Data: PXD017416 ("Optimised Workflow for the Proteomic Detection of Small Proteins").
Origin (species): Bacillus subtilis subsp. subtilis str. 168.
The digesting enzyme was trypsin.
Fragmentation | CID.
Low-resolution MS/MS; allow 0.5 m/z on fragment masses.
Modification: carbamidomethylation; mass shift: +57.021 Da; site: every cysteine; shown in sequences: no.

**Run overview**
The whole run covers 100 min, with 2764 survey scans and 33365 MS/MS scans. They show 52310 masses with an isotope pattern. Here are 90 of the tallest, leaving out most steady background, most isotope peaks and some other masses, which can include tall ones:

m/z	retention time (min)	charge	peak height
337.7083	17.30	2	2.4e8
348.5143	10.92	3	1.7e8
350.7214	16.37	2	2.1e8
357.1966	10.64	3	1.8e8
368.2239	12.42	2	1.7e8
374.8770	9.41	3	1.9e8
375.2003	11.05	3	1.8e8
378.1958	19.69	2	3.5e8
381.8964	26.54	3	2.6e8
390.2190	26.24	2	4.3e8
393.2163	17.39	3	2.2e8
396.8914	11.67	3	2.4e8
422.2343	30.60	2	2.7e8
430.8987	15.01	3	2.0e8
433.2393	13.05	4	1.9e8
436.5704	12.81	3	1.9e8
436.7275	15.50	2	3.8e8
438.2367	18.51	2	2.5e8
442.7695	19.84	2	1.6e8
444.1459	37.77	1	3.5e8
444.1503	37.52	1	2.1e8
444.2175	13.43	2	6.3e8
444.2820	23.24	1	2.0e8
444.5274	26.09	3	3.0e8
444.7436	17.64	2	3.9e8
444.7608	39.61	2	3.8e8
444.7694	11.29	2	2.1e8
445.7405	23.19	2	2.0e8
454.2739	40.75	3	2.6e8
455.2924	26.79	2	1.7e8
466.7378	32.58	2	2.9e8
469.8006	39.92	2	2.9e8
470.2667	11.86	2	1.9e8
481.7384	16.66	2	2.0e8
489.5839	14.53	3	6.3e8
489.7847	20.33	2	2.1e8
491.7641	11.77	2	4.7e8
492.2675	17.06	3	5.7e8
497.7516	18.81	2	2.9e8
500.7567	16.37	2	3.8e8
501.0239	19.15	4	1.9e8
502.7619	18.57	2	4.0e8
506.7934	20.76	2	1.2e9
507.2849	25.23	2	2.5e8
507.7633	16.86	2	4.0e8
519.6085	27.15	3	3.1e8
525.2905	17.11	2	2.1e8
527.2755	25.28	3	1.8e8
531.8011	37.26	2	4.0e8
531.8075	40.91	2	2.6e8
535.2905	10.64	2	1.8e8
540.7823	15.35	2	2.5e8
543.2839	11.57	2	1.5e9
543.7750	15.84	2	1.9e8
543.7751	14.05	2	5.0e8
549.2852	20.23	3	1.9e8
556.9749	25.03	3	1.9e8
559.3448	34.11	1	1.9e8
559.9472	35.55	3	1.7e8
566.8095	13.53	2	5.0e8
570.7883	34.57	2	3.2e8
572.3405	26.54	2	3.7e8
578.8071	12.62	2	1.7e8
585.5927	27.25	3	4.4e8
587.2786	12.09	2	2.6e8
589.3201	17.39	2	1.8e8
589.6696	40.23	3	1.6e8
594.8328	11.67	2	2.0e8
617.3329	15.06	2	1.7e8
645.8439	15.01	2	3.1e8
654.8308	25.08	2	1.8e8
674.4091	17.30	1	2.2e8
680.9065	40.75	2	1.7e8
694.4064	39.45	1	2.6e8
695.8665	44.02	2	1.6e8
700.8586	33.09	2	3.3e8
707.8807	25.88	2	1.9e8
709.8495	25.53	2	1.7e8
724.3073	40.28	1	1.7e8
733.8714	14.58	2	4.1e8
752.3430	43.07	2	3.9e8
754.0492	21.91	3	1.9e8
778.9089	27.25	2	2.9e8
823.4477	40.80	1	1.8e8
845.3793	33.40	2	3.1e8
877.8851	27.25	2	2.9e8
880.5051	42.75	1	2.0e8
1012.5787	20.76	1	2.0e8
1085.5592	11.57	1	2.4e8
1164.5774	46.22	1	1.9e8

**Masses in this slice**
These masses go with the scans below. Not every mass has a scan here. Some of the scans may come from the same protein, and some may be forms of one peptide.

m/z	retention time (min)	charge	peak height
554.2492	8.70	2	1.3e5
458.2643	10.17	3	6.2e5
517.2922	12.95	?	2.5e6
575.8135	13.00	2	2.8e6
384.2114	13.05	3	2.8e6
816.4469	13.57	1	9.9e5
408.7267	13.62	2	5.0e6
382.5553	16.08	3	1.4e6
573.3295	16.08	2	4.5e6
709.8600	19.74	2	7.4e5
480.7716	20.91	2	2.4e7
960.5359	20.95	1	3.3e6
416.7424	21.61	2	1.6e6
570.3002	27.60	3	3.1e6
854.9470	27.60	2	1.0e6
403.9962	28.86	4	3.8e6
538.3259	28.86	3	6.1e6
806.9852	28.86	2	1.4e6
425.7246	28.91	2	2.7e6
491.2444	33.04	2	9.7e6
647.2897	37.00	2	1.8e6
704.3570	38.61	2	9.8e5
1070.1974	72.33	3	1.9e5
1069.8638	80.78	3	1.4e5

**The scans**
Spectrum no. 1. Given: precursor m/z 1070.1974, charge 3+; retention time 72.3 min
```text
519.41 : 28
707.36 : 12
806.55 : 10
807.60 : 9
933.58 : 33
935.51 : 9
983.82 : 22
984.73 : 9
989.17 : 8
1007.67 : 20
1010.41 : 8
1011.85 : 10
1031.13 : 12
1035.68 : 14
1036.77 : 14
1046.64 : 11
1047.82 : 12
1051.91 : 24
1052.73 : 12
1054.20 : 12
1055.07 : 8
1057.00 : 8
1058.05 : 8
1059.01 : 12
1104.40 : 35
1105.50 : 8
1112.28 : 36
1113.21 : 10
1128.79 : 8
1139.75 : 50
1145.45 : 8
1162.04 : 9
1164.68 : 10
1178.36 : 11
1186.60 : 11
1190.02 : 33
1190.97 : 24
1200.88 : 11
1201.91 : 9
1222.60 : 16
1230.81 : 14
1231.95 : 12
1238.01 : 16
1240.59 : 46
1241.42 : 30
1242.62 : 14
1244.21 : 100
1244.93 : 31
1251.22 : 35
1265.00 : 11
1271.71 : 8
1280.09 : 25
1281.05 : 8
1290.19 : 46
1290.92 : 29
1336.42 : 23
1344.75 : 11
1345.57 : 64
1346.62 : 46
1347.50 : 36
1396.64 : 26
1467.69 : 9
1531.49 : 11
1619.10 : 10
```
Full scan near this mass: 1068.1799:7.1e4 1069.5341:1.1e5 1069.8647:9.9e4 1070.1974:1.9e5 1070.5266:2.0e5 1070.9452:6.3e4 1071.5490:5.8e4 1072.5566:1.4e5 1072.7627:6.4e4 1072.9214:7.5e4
Peak identities: 519.41 y4; 707.36 y6; 806.55 y7; 1035.68 y9; 1046.64 y18++; 1104.40 y19++; 1139.75 y20++; 1190.02 y21++; 1240.59 y22++; 1290.19 y23++; 1396.64 y25++; 1251.22 b23++; 1280.09 b24++; 1345.57 b25++; 1467.69 b27++; 1531.49 b28++; 1128.79 b21-H2O++
Interpretation: GMDIVIVTTAN[+0.9840]TDEEARELLTQVGMPFQK as its M+1 isotope
Estimated confidence: 0.40
Not ruled out: GMDIVIVTTANTDEEARELLTQ[+0.9840]VGMPFQK as its M+1 isotope, 0.30
From: Large ribosomal subunit protein uL5 (rplE, P12877), if the peptide is right

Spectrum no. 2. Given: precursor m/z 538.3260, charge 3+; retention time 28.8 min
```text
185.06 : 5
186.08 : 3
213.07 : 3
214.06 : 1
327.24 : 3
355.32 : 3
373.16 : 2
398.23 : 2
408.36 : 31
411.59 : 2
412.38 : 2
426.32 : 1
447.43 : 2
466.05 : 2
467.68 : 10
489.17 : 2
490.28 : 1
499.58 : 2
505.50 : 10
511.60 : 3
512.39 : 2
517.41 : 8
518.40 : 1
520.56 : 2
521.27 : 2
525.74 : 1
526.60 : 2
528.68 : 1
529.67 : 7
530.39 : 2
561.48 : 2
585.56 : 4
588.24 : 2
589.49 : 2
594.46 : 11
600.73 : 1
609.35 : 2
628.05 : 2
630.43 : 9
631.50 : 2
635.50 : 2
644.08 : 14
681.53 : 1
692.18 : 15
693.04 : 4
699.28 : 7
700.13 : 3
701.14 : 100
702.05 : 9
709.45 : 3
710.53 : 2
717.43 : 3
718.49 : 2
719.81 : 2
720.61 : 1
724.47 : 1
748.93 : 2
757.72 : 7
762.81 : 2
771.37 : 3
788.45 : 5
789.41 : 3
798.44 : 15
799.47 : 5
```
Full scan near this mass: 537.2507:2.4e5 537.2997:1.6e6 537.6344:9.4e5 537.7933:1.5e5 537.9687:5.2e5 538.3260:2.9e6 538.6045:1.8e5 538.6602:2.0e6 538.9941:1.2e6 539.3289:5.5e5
Peak identities: 517.41 y5; 630.43 y6; 408.36 y8++; 594.46 y11++; 644.08 y12++; 701.14 y13++; 467.68 y13+++; 505.50 y14+++; 213.07 b2; 327.24 b3; 798.44 b7; 692.18 y13-H2O++; 518.40 y5 isotope; 631.50 y6 isotope; 799.47 b7 isotope
Interpretation: VINVEKDGKIGLSIK
Estimated confidence: 0.99
From: Uncharacterized protein YabR (yabR, P37560)

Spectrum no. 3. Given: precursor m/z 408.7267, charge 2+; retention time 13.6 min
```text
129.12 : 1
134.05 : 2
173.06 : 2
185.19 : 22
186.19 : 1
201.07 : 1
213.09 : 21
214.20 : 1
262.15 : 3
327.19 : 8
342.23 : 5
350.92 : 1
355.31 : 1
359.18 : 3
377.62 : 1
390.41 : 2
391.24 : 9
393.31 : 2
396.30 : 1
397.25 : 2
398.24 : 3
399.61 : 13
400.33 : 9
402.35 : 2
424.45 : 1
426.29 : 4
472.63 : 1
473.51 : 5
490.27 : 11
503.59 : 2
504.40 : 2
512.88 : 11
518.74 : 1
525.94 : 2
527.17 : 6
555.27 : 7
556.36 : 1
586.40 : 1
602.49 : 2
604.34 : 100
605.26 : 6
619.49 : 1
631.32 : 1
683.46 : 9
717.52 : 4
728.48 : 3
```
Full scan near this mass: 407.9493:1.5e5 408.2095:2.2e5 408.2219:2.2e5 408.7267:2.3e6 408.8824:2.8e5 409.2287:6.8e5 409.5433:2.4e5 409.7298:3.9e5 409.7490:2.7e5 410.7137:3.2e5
Peak identities: 262.15 y2; 391.24 y3; 490.27 y4; 604.34 y5; 717.52 y6; 359.18 y6++; 213.09 b2; 327.19 b3; 426.29 b4; 555.27 b5; 683.46 b6; 342.23 b6++; 185.19 a2; 398.24 a4; 399.61 precursor-H2O++; 556.36 b5 isotope; 605.26 y5 isotope
Interpretation: VINVEKD
Estimated confidence: 0.99
From: Uncharacterized protein YabR (yabR, P37560)

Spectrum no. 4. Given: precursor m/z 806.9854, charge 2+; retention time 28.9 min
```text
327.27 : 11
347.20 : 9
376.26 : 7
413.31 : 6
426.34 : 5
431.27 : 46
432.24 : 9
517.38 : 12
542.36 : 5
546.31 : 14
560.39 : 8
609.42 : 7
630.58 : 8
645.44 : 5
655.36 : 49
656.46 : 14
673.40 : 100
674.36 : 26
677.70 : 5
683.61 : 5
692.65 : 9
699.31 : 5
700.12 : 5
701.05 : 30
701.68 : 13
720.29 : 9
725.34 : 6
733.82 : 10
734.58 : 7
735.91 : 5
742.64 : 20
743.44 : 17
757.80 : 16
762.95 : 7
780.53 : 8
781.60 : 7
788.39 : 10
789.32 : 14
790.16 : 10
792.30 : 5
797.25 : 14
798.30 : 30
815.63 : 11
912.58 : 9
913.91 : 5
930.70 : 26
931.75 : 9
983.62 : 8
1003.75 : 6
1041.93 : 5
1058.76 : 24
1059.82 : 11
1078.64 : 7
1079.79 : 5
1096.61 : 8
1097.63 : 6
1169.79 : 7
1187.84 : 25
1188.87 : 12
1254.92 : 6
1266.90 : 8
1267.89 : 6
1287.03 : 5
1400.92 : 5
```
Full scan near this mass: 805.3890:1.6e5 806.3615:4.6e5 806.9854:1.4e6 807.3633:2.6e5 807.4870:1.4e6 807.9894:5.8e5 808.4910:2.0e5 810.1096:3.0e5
The same neutral mass as scan 2, at another charge and at about the same time. Recurring here: scan 2's b3, y5, y6 and y13++.
Peak identities: 347.20 y3; 517.38 y5; 630.58 y6; 815.63 y8; 930.70 y9; 1058.76 y10; 1187.84 y11; 1400.92 y13; 701.05 y13++; 757.80 y14++; 327.27 b3; 426.34 b4; 683.61 b6; 983.62 b9; 1096.61 b10; 1266.90 b12; 912.58 y9-H2O; 1169.79 y11-H2O; 780.53 b7-H2O; 1078.64 b10-H2O; 798.30 precursor-H2O++; 931.75 y9 isotope; 1059.82 y10 isotope; 1097.63 b10 isotope; 1188.87 y11 isotope; 1267.89 b12 isotope
Interpretation: VINVEKDGKIGLSIK
Estimated confidence: 0.99
From: Uncharacterized protein YabR (yabR, P37560)

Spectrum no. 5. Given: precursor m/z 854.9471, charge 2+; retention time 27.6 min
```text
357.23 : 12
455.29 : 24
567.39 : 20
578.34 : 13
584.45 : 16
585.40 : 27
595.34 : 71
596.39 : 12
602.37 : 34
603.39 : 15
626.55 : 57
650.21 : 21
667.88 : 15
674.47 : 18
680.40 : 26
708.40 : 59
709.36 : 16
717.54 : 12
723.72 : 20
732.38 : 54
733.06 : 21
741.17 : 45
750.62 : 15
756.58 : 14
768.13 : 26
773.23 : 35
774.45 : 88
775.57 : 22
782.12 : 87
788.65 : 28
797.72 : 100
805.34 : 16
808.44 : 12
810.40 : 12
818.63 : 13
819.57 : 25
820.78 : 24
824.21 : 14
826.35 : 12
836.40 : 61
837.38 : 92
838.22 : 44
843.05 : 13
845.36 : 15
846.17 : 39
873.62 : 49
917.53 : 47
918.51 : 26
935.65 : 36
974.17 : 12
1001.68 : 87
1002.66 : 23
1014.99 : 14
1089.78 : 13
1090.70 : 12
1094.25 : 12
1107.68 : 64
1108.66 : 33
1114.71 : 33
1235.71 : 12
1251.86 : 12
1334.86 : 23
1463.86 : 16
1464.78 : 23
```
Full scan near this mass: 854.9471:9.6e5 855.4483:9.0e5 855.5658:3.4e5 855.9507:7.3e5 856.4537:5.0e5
Peak identities: 602.37 y5; 717.54 y6; 774.45 y7; 873.62 y8; 1001.68 y9; 1114.71 y10; 1251.86 y11; 626.55 y11++; 741.17 y13++; 797.72 y14++; 595.34 b5; 708.40 b6; 836.40 b7; 935.65 b8; 1107.68 b10; 1235.71 b11; 1334.86 b12; 1463.86 b13; 782.12 b14++; 357.23 y3-H2O; 584.45 y5-H2O; 585.40 y5-NH3; 578.34 b5-NH3; 818.63 b7-H2O; 819.57 b7-NH3; 917.53 b8-H2O; 567.39 a5; 680.40 a6; 846.17 precursor-H2O++; 596.39 b5 isotope; 603.39 y5 isotope; 709.36 b6 isotope; 775.57 y7 isotope; 1002.66 y9 isotope; 1108.66 b10 isotope
Interpretation: DINDHLKVGDQVEVK
Estimated confidence: 0.99
From: Uncharacterized protein YabR (yabR, P37560)

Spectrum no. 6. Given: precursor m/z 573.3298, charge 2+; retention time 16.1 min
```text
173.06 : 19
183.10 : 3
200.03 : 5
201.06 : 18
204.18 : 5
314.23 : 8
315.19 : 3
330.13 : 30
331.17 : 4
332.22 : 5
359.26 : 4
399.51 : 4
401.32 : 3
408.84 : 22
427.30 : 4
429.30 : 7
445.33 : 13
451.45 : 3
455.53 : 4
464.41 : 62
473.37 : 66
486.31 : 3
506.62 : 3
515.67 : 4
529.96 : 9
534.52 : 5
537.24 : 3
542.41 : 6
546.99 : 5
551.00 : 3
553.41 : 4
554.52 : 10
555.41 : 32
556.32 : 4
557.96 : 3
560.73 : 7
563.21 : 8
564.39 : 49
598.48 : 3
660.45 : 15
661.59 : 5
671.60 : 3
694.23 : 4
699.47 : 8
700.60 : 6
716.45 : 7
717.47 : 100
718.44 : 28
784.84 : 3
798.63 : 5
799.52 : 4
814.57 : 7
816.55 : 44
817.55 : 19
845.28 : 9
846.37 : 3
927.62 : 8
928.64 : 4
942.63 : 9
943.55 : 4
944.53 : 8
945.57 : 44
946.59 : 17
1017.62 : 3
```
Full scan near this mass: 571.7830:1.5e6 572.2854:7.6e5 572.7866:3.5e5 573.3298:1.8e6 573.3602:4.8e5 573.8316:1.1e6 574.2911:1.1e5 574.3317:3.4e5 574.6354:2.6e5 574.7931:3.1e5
Peak identities: 204.18 y2; 332.22 y3; 445.33 y4; 660.45 y6; 717.47 y7; 359.26 y7++; 816.55 y8; 408.84 y8++; 945.57 y9; 473.37 y9++; 529.96 y10++; 201.06 b2; 330.13 b3; 429.30 b4; 486.31 b5; 814.57 b8; 942.63 b9; 314.23 y3-H2O; 427.30 y4-H2O; 699.47 y7-H2O; 927.62 y9-H2O; 464.41 y9-H2O++; 183.10 b2-H2O; 173.06 a2; 401.32 a4; 555.41 b6-H2O or y5-H2O; 564.39 precursor-H2O++; 661.59 y6 isotope; 718.44 y7 isotope; 817.55 y8 isotope; 943.55 b9 isotope; 946.59 y9 isotope
Interpretation: SIEVGSKLQGK
Estimated confidence: 0.99
From: Uncharacterized protein YabR (yabR, P37560)

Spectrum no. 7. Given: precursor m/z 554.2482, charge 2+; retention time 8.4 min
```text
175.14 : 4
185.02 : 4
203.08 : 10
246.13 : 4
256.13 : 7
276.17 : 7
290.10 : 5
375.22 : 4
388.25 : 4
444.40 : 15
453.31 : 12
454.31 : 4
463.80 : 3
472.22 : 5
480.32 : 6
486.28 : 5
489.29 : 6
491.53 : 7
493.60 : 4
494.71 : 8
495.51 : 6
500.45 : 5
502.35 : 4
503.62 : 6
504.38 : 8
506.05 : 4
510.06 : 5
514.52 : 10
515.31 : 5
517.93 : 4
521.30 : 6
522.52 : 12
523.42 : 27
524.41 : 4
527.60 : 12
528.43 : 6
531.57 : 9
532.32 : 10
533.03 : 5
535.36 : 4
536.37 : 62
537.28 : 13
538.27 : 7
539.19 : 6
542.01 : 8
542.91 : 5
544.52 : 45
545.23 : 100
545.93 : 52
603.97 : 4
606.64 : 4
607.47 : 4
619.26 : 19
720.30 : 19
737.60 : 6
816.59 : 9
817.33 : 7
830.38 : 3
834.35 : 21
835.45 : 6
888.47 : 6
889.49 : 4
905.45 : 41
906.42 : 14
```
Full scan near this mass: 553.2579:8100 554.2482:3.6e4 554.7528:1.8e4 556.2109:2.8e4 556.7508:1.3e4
Peak identities: 375.22 y3; 619.26 y5; 720.30 y6; 834.35 y7; 905.45 y8; 453.31 y8++; 203.08 b2; 388.25 b4; 489.29 b5; 486.28 y4-H2O; 817.33 y7-NH3; 444.40 y8-H2O++; 185.02 b2-H2O; 256.13 b3-H2O; 472.22 b5-NH3; 545.23 precursor-H2O++; 835.45 y7 isotope; 906.42 y8 isotope
Interpretation: TTANTDEEAR
Estimated confidence: 0.99
From: Large ribosomal subunit protein uL5 (rplE, P12877)

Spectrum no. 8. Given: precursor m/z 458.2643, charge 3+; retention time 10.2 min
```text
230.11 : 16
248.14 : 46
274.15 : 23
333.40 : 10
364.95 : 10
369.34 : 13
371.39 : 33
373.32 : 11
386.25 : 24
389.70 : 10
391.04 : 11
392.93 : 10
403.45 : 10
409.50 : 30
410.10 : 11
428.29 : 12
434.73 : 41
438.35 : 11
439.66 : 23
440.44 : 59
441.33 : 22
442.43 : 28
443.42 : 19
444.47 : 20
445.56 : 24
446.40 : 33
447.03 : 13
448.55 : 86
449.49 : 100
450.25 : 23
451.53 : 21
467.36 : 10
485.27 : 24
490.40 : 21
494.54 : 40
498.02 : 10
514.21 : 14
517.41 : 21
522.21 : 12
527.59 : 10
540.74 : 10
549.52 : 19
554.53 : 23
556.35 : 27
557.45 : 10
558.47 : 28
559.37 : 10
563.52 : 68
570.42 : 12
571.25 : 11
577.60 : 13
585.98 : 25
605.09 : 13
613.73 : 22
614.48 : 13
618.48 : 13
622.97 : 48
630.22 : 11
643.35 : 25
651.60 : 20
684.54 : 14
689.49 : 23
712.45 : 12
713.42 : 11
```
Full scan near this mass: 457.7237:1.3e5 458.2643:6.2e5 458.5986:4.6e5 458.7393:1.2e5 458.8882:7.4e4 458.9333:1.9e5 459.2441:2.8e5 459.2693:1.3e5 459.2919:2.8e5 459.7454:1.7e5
Peak identities: 248.14 y2; 490.40 y4; 618.48 y5; 689.49 y6; 409.50 y7++; 494.54 y9++; 558.47 y10++; 622.97 y11++; 651.60 y12++; 434.73 y12+++; 386.25 b4; 485.27 b5; 556.35 b6; 684.54 b7; 442.43 b9++; 563.52 b11++; 557.45 b6 isotope
Interpretation: AGEKVAKAQIETK
Estimated confidence: 0.99
From: Elongation factor P (efp, P49778)

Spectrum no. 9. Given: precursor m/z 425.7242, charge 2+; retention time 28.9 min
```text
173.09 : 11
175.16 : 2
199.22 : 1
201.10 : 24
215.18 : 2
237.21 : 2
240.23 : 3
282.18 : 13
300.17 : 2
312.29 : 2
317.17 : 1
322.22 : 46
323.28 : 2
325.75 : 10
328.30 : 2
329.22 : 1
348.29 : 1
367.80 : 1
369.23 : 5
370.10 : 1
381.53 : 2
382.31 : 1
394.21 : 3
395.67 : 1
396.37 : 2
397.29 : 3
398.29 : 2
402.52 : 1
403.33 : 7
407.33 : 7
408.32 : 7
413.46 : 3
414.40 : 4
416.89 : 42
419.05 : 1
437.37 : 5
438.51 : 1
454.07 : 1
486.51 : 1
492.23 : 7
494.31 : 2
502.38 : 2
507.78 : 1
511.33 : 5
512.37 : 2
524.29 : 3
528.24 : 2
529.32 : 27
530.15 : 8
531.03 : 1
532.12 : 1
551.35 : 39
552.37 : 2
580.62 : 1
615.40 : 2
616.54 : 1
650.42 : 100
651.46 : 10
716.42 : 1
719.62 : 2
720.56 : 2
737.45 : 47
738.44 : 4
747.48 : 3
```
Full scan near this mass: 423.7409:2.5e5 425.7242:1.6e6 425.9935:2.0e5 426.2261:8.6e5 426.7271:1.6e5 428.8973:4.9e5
Peak identities: 175.16 y1; 322.22 y2; 437.37 y3; 551.35 y4; 650.42 y5; 325.75 y5++; 737.45 y6; 369.23 y6++; 201.10 b2; 300.17 b3; 414.40 b4; 529.32 b5; 282.18 b3-H2O; 396.37 b4-H2O; 397.29 b4-NH3; 511.33 b5-H2O; 173.09 a2; 416.89 precursor-H2O++; 438.51 y3 isotope; 530.15 b5 isotope; 552.37 y4 isotope; 651.46 y5 isotope; 738.44 y6 isotope
Interpretation: ISVNDFR
Estimated confidence: 0.99
From: Elongation factor P (efp, P49778)

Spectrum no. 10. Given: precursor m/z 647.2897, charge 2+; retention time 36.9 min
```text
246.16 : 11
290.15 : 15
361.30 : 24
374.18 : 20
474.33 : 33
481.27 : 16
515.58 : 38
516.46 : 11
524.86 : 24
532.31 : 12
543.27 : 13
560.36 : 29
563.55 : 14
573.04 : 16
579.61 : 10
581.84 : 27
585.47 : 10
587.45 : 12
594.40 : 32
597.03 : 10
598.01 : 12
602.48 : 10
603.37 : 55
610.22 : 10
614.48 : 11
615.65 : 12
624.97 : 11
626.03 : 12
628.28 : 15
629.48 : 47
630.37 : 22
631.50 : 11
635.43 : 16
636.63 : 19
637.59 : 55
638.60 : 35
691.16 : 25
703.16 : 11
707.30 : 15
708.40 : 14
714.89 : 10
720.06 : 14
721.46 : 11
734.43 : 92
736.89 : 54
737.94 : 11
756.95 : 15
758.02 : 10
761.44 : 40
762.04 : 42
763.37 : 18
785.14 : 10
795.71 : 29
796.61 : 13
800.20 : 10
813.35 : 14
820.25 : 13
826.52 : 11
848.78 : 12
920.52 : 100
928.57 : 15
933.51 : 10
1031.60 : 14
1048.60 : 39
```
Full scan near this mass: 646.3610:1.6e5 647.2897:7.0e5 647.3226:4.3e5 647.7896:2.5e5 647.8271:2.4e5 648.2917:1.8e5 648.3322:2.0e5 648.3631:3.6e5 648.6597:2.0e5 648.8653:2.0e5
Peak identities: 290.15 y2; 361.30 y3; 474.33 y4; 603.37 y5; 734.43 y6; 920.52 y7; 1048.60 y8; 524.86 y8++; 581.84 y9++; 246.16 b2; 374.18 b3; 560.36 b4; 933.51 b7; 543.27 b4-NH3; 532.31 a4
Interpretation: MNQWMELADR
Estimated confidence: 0.99
From: Biotin synthase (bioB, P53557)

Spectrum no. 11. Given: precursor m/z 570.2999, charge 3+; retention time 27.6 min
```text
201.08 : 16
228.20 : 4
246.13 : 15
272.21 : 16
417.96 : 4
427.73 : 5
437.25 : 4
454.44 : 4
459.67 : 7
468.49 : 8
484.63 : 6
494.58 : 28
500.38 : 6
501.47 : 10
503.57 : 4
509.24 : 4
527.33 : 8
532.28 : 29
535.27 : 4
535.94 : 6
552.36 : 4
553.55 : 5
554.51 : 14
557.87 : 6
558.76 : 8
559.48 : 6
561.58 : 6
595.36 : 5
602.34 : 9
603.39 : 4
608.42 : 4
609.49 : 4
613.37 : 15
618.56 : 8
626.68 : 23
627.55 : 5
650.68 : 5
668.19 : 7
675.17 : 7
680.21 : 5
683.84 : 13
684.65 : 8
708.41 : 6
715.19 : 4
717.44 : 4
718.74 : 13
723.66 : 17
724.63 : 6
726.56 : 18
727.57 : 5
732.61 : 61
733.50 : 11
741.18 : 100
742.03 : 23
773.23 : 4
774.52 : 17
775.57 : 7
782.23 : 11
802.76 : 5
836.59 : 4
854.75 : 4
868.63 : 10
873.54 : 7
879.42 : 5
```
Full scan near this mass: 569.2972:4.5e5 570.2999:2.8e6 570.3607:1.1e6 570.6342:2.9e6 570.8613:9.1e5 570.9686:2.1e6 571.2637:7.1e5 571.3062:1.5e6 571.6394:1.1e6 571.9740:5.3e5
The same neutral mass as scan 5, at another charge and at about the same time. Recurring here: that scan's b6, b14++, y5, y6, y7, y8, y11++ and y13++.
Peak identities: 246.13 y2; 602.34 y5; 717.44 y6; 774.52 y7; 873.54 y8; 437.25 y8++; 501.47 y9++; 557.87 y10++; 626.68 y11++; 683.84 y12++; 741.18 y13++; 494.58 y13+++; 532.28 y14+++; 595.36 b5; 708.41 b6; 468.49 b8++; 554.51 b10++; 732.61 b13++; 782.23 b14++; 201.08 a2; 603.39 y5 isotope; 775.57 y7 isotope
Interpretation: DINDHLKVGDQVEVK
Estimated confidence: 0.99
From: Uncharacterized protein YabR (yabR, P37560)

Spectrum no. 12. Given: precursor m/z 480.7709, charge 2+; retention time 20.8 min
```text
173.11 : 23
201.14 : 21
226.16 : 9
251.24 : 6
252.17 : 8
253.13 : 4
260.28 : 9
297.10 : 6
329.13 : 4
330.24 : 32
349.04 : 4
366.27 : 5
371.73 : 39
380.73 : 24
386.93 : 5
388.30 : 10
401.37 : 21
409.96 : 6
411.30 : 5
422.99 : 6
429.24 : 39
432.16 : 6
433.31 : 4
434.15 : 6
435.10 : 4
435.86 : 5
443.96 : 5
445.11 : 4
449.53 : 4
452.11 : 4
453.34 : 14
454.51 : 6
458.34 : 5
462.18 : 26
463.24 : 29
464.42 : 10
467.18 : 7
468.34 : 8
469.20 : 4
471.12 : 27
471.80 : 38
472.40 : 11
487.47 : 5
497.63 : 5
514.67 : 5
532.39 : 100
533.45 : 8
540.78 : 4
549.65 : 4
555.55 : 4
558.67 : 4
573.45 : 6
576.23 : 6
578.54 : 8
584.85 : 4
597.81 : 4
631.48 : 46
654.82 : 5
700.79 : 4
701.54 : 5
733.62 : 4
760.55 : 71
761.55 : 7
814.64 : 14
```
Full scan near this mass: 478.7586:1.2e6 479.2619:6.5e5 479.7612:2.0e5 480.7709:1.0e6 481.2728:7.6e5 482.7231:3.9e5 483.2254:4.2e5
Against scan 6, this peptide measures about 185.12 Da lighter. Recurring here: that scan's b2, b3, b4 and b8. Moved by the same mass, divided by the ion's charge: scan 6's y4 to 260.28 (y2 here), y7 to 532.39 (y5 here), y8 to 631.48 (y6 here), y9 to 760.55 (y7 here), y9++ to 380.73 (y7++ here).
Peak identities: 260.28 y2; 388.30 y3; 532.39 y5; 631.48 y6; 760.55 y7; 380.73 y7++; 201.14 b2; 330.24 b3; 429.24 b4; 573.45 b6; 701.54 b7; 814.64 b8; 371.73 y7-H2O++; 411.30 b4-H2O; 468.34 b5-H2O; 173.11 a2; 471.80 precursor-H2O++; 533.45 y5 isotope; 761.55 y7 isotope
Interpretation: SIEVGSKLQ
Estimated confidence: 0.99
From: Uncharacterized protein YabR (yabR, P37560)

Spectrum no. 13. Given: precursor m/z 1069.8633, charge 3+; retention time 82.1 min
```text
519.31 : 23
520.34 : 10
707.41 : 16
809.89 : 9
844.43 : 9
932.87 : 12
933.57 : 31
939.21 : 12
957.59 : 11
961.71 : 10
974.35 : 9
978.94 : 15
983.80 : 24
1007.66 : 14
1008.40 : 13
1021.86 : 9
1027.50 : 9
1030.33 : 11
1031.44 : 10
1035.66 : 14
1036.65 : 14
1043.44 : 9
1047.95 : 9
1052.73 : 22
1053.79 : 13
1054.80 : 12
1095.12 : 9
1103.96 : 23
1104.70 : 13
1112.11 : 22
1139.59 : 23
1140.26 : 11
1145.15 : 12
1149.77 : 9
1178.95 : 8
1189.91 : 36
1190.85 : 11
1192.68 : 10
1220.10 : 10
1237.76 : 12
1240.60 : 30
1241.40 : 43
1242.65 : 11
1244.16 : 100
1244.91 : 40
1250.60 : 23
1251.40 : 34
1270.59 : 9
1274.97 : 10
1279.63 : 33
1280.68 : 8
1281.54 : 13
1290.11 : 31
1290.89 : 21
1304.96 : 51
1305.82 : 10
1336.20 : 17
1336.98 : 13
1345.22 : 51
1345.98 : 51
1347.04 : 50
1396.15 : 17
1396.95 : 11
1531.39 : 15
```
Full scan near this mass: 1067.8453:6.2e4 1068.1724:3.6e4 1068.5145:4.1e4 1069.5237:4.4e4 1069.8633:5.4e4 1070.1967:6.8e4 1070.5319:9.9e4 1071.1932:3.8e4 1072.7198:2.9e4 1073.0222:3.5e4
Peak identities: 519.31 y4; 707.41 y6; 1036.65 y9; 1149.77 y10; 809.89 y14++; 939.21 y16++; 1103.96 y19++; 1139.59 y20++; 1189.91 y21++; 1240.60 y22++; 1290.11 y23++; 1396.15 y25++; 1030.33 b19++; 1251.40 b23++; 1279.63 b24++; 1345.22 b25++; 1531.39 b28++; 1192.68 b22-H2O++; 1336.20 b25-H2O++; 520.34 y4 isotope
Interpretation: GMDIVIVTTANTDEEARELLTQ[+0.9840]VGMPFQK
Estimated confidence: 0.85
From: Large ribosomal subunit protein uL5 (rplE, P12877)

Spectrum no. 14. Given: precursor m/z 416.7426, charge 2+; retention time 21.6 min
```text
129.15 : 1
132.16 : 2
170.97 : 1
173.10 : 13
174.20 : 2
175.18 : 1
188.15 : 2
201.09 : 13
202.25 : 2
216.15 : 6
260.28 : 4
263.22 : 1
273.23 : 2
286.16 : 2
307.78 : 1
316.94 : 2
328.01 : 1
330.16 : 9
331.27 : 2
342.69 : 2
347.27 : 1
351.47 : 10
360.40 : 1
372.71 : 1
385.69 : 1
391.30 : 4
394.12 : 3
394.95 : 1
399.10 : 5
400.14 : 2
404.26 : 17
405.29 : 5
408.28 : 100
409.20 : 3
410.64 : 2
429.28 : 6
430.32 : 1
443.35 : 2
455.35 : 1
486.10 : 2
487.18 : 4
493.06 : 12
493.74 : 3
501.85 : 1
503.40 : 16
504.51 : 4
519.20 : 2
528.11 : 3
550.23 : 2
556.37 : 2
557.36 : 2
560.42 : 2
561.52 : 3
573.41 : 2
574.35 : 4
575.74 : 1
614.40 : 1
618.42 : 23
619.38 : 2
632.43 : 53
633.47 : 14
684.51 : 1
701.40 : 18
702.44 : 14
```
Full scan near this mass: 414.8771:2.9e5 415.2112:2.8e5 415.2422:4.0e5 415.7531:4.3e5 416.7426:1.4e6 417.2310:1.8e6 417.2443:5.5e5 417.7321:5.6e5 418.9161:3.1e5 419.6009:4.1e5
Compared with scan 12, the neutral mass is about 128.06 Da lighter. The peaks in common include scan 12's b2, b3, b4, b6 and b7. Shifted by that mass: scan 12's y2 to 132.16 (y1 here), y3 to 260.28 (y2 here), y5 to 404.26 (y4 here), y6 to 503.40 (y5 here), y7 to 632.43 (y6 here).
Peak identities: 132.16 y1; 260.28 y2; 404.26 y4; 503.40 y5; 632.43 y6; 201.09 b2; 330.16 b3; 429.28 b4; 573.41 b6; 701.40 b7; 351.47 b7++; 173.10 a2; 405.29 y4 isotope; 430.32 b4 isotope; 504.51 y5 isotope; 633.47 y6 isotope
Interpretation: SIEVGSKL
Estimated confidence: 0.99
From: Uncharacterized protein YabR (yabR, P37560)

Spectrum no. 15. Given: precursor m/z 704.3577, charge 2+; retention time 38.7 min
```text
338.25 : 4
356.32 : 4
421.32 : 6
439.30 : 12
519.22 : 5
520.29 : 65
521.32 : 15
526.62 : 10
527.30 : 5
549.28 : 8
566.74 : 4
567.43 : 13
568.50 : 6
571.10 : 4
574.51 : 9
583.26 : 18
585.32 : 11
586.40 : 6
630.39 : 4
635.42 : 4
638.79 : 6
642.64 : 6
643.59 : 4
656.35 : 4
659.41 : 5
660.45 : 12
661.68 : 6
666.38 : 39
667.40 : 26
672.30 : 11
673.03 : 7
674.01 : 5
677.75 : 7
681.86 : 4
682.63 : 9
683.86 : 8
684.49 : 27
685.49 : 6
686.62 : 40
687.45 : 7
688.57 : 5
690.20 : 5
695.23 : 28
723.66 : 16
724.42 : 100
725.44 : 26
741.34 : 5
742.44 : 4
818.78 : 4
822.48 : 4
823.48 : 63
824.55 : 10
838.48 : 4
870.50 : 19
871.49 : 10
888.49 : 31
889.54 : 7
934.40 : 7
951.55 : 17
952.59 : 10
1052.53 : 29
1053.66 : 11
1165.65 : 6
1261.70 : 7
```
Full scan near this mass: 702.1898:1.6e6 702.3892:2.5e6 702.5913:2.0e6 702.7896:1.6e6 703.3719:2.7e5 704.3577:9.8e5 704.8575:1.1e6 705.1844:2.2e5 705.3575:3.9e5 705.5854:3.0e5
Peak identities: 520.29 y4; 724.42 y6; 823.48 y7; 951.55 y8; 1052.53 y9; 1165.65 y10; 583.26 y10++; 356.32 b3; 585.32 b5; 684.49 b6; 741.34 b7; 888.49 b8; 574.51 y10-H2O++; 338.25 b3-H2O; 439.30 b4-H2O; 567.43 b5-H2O; 666.38 b6-H2O; 870.50 b8-H2O; 695.23 precursor-H2O++; 521.32 y4 isotope; 586.40 b5 isotope; 685.49 b6 isotope; 725.44 y6 isotope; 824.55 y7 isotope; 889.54 b8 isotope; 952.59 y8 isotope; 1053.66 y9 isotope
Interpretation: ELLTQVGM[+15.9949]PFQ[+0.9840]K
Estimated confidence: 0.99
From: Large ribosomal subunit protein uL5 (rplE, P12877)

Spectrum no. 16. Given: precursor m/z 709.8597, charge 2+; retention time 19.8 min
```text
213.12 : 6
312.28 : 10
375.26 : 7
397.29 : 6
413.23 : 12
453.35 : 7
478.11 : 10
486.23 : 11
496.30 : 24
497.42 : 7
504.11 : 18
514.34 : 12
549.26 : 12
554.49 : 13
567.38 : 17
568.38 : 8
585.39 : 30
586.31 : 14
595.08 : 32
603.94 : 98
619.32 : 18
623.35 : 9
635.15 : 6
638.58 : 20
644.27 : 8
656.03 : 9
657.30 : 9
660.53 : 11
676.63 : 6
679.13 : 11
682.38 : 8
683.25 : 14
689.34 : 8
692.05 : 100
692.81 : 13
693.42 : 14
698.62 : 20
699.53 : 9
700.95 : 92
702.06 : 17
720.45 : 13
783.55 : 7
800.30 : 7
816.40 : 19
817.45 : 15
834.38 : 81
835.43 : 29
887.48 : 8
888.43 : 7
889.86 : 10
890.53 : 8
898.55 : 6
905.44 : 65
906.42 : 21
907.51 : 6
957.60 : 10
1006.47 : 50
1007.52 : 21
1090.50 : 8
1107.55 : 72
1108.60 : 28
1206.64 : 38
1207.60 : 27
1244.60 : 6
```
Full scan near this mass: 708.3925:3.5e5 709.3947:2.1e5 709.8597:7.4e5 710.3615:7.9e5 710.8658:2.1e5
Against scan 7, this peptide measures about 311.22 Da heavier. The peaks in common include scan 7's y3, y5, y6, y7, y8 and y8++. Moved by the same mass: scan 7's b2 to 514.34 (b5 here).
Peak identities: 375.26 y3; 619.32 y5; 720.45 y6; 834.38 y7; 905.44 y8; 453.35 y8++; 1006.47 y9; 1107.55 y10; 554.49 y10++; 1206.64 y11; 603.94 y11++; 660.53 y12++; 213.12 b2; 312.28 b3; 413.23 b4; 514.34 b5; 585.39 b6; 1244.60 b12; 486.23 y4-H2O; 816.40 y7-H2O; 1090.50 y10-NH3; 496.30 b5-H2O; 567.38 b6-H2O; 682.38 b7-NH3; 783.55 b8-NH3; 898.55 b9-NH3; 700.95 precursor-H2O++; 497.42 b5-H2O isotope; 586.31 b6 isotope; 835.43 y7 isotope; 906.42 y8 isotope; 1007.52 y9 isotope; 1108.60 y10 isotope; 1207.60 y11 isotope
Interpretation: VIVTTANTDEEAR
Estimated confidence: 0.99
From: Large ribosomal subunit protein uL5 (rplE, P12877)

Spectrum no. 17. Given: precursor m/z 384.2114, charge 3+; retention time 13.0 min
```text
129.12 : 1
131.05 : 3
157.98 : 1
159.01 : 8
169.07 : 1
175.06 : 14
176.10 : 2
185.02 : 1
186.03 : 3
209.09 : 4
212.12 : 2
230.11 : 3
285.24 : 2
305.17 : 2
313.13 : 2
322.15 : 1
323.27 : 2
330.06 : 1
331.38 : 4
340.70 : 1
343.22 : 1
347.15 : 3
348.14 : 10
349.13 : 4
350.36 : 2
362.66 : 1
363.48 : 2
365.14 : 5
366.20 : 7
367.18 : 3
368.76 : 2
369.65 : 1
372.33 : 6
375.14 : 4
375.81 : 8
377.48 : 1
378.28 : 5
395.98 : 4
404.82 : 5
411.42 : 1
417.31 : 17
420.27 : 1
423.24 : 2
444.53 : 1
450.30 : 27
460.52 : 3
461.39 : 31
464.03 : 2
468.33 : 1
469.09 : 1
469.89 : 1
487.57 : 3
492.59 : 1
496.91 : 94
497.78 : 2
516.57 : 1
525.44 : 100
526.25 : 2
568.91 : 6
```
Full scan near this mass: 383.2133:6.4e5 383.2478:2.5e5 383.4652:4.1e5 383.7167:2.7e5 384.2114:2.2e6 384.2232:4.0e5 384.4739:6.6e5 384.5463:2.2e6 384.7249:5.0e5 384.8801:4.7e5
Peak identities: 175.06 y1; 423.24 y3; 404.82 y6++; 461.39 y7++; 496.91 y8++; 525.44 y9++; 159.01 b2; 230.11 b3; 131.05 a2
Interpretation: TGAIQEKTFR
Estimated confidence: 0.99
From: Elongation factor P (efp, P49778)

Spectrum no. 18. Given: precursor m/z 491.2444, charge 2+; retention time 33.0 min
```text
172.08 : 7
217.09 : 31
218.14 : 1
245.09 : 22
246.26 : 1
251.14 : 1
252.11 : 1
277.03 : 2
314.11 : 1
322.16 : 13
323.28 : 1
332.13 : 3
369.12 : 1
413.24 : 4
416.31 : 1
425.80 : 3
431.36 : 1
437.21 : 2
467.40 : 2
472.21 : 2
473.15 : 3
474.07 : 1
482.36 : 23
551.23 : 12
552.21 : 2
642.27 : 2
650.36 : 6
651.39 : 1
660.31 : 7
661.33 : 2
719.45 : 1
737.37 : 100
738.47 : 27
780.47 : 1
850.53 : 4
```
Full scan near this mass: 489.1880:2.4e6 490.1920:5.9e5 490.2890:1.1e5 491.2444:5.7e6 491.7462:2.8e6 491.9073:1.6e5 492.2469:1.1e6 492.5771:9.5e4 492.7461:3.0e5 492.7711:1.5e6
Compared with scan 9, the neutral mass is about 131.04 Da heavier. Shared peaks include that scan's y2, y3, y4, y5 and y6. Shifted by that mass: that scan's b2 to 332.13 (b3 here), b5 to 660.31 (b6 here).
Peak identities: 322.16 y2; 437.21 y3; 551.23 y4; 650.36 y5; 737.37 y6; 850.53 y7; 425.80 y7++; 245.09 b2; 332.13 b3; 660.31 b6; 413.24 b4-H2O; 217.09 a2; 482.36 precursor-H2O++; 552.21 y4 isotope; 651.39 y5 isotope; 661.33 b6 isotope; 738.47 y6 isotope
Interpretation: MISVNDFR
Estimated confidence: 0.99
From: Elongation factor P (efp, P49778)

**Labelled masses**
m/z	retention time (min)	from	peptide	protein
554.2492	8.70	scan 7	TTANTDEEAR	rplE
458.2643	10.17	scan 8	AGEKVAKAQIETK	efp
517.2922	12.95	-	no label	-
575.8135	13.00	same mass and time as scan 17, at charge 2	TGAIQEKTFR	efp
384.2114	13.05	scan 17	TGAIQEKTFR	efp
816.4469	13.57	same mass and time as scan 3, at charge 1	VINVEKD	yabR
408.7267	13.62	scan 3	VINVEKD	yabR
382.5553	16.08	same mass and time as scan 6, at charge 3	SIEVGSKLQGK	yabR
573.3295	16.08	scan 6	SIEVGSKLQGK	yabR
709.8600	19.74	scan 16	VIVTTANTDEEAR	rplE
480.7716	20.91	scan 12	SIEVGSKLQ	yabR
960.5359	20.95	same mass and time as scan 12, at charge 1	SIEVGSKLQ	yabR
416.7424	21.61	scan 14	SIEVGSKL	yabR
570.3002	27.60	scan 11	DINDHLKVGDQVEVK	yabR
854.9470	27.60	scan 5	DINDHLKVGDQVEVK	yabR
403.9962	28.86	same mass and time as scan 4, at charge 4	VINVEKDGKIGLSIK	yabR
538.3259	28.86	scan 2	VINVEKDGKIGLSIK	yabR
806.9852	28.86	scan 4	VINVEKDGKIGLSIK	yabR
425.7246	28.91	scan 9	ISVNDFR	efp
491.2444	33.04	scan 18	MISVNDFR	efp
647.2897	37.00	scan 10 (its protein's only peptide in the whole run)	MNQWMELADR	bioB (rests on one peptide)
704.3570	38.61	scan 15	ELLTQVGM[+15.9949]PFQ[+0.9840]K	rplE
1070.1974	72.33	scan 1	GMDIVIVTTAN[+0.9840]TDEEARELLTQVGMPFQK as its M+1 isotope (only a guess)	rplE, if the peptide is right
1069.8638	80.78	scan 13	GMDIVIVTTANTDEEARELLTQ[+0.9840]VGMPFQK	rplE

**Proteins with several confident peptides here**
- Scans 2, 3, 4, 5, 6, 11, 12 and 14: 6 peptides of Uncharacterized protein YabR (yabR, P37560). These scans cover residues 2-12 and 45-74 of its 128 residues.
- Scans 7, 13, 15 and 16: 4 peptides of Large ribosomal subunit protein uL5 (rplE, P12877). These scans cover residues 151-179 of its 179 residues. Scan 1 may belong here too.
- Scans 8, 9, 17 and 18: 4 peptides of Elongation factor P (efp, P49778). These scans cover residues 1-8 and 46-68 of its 185 residues.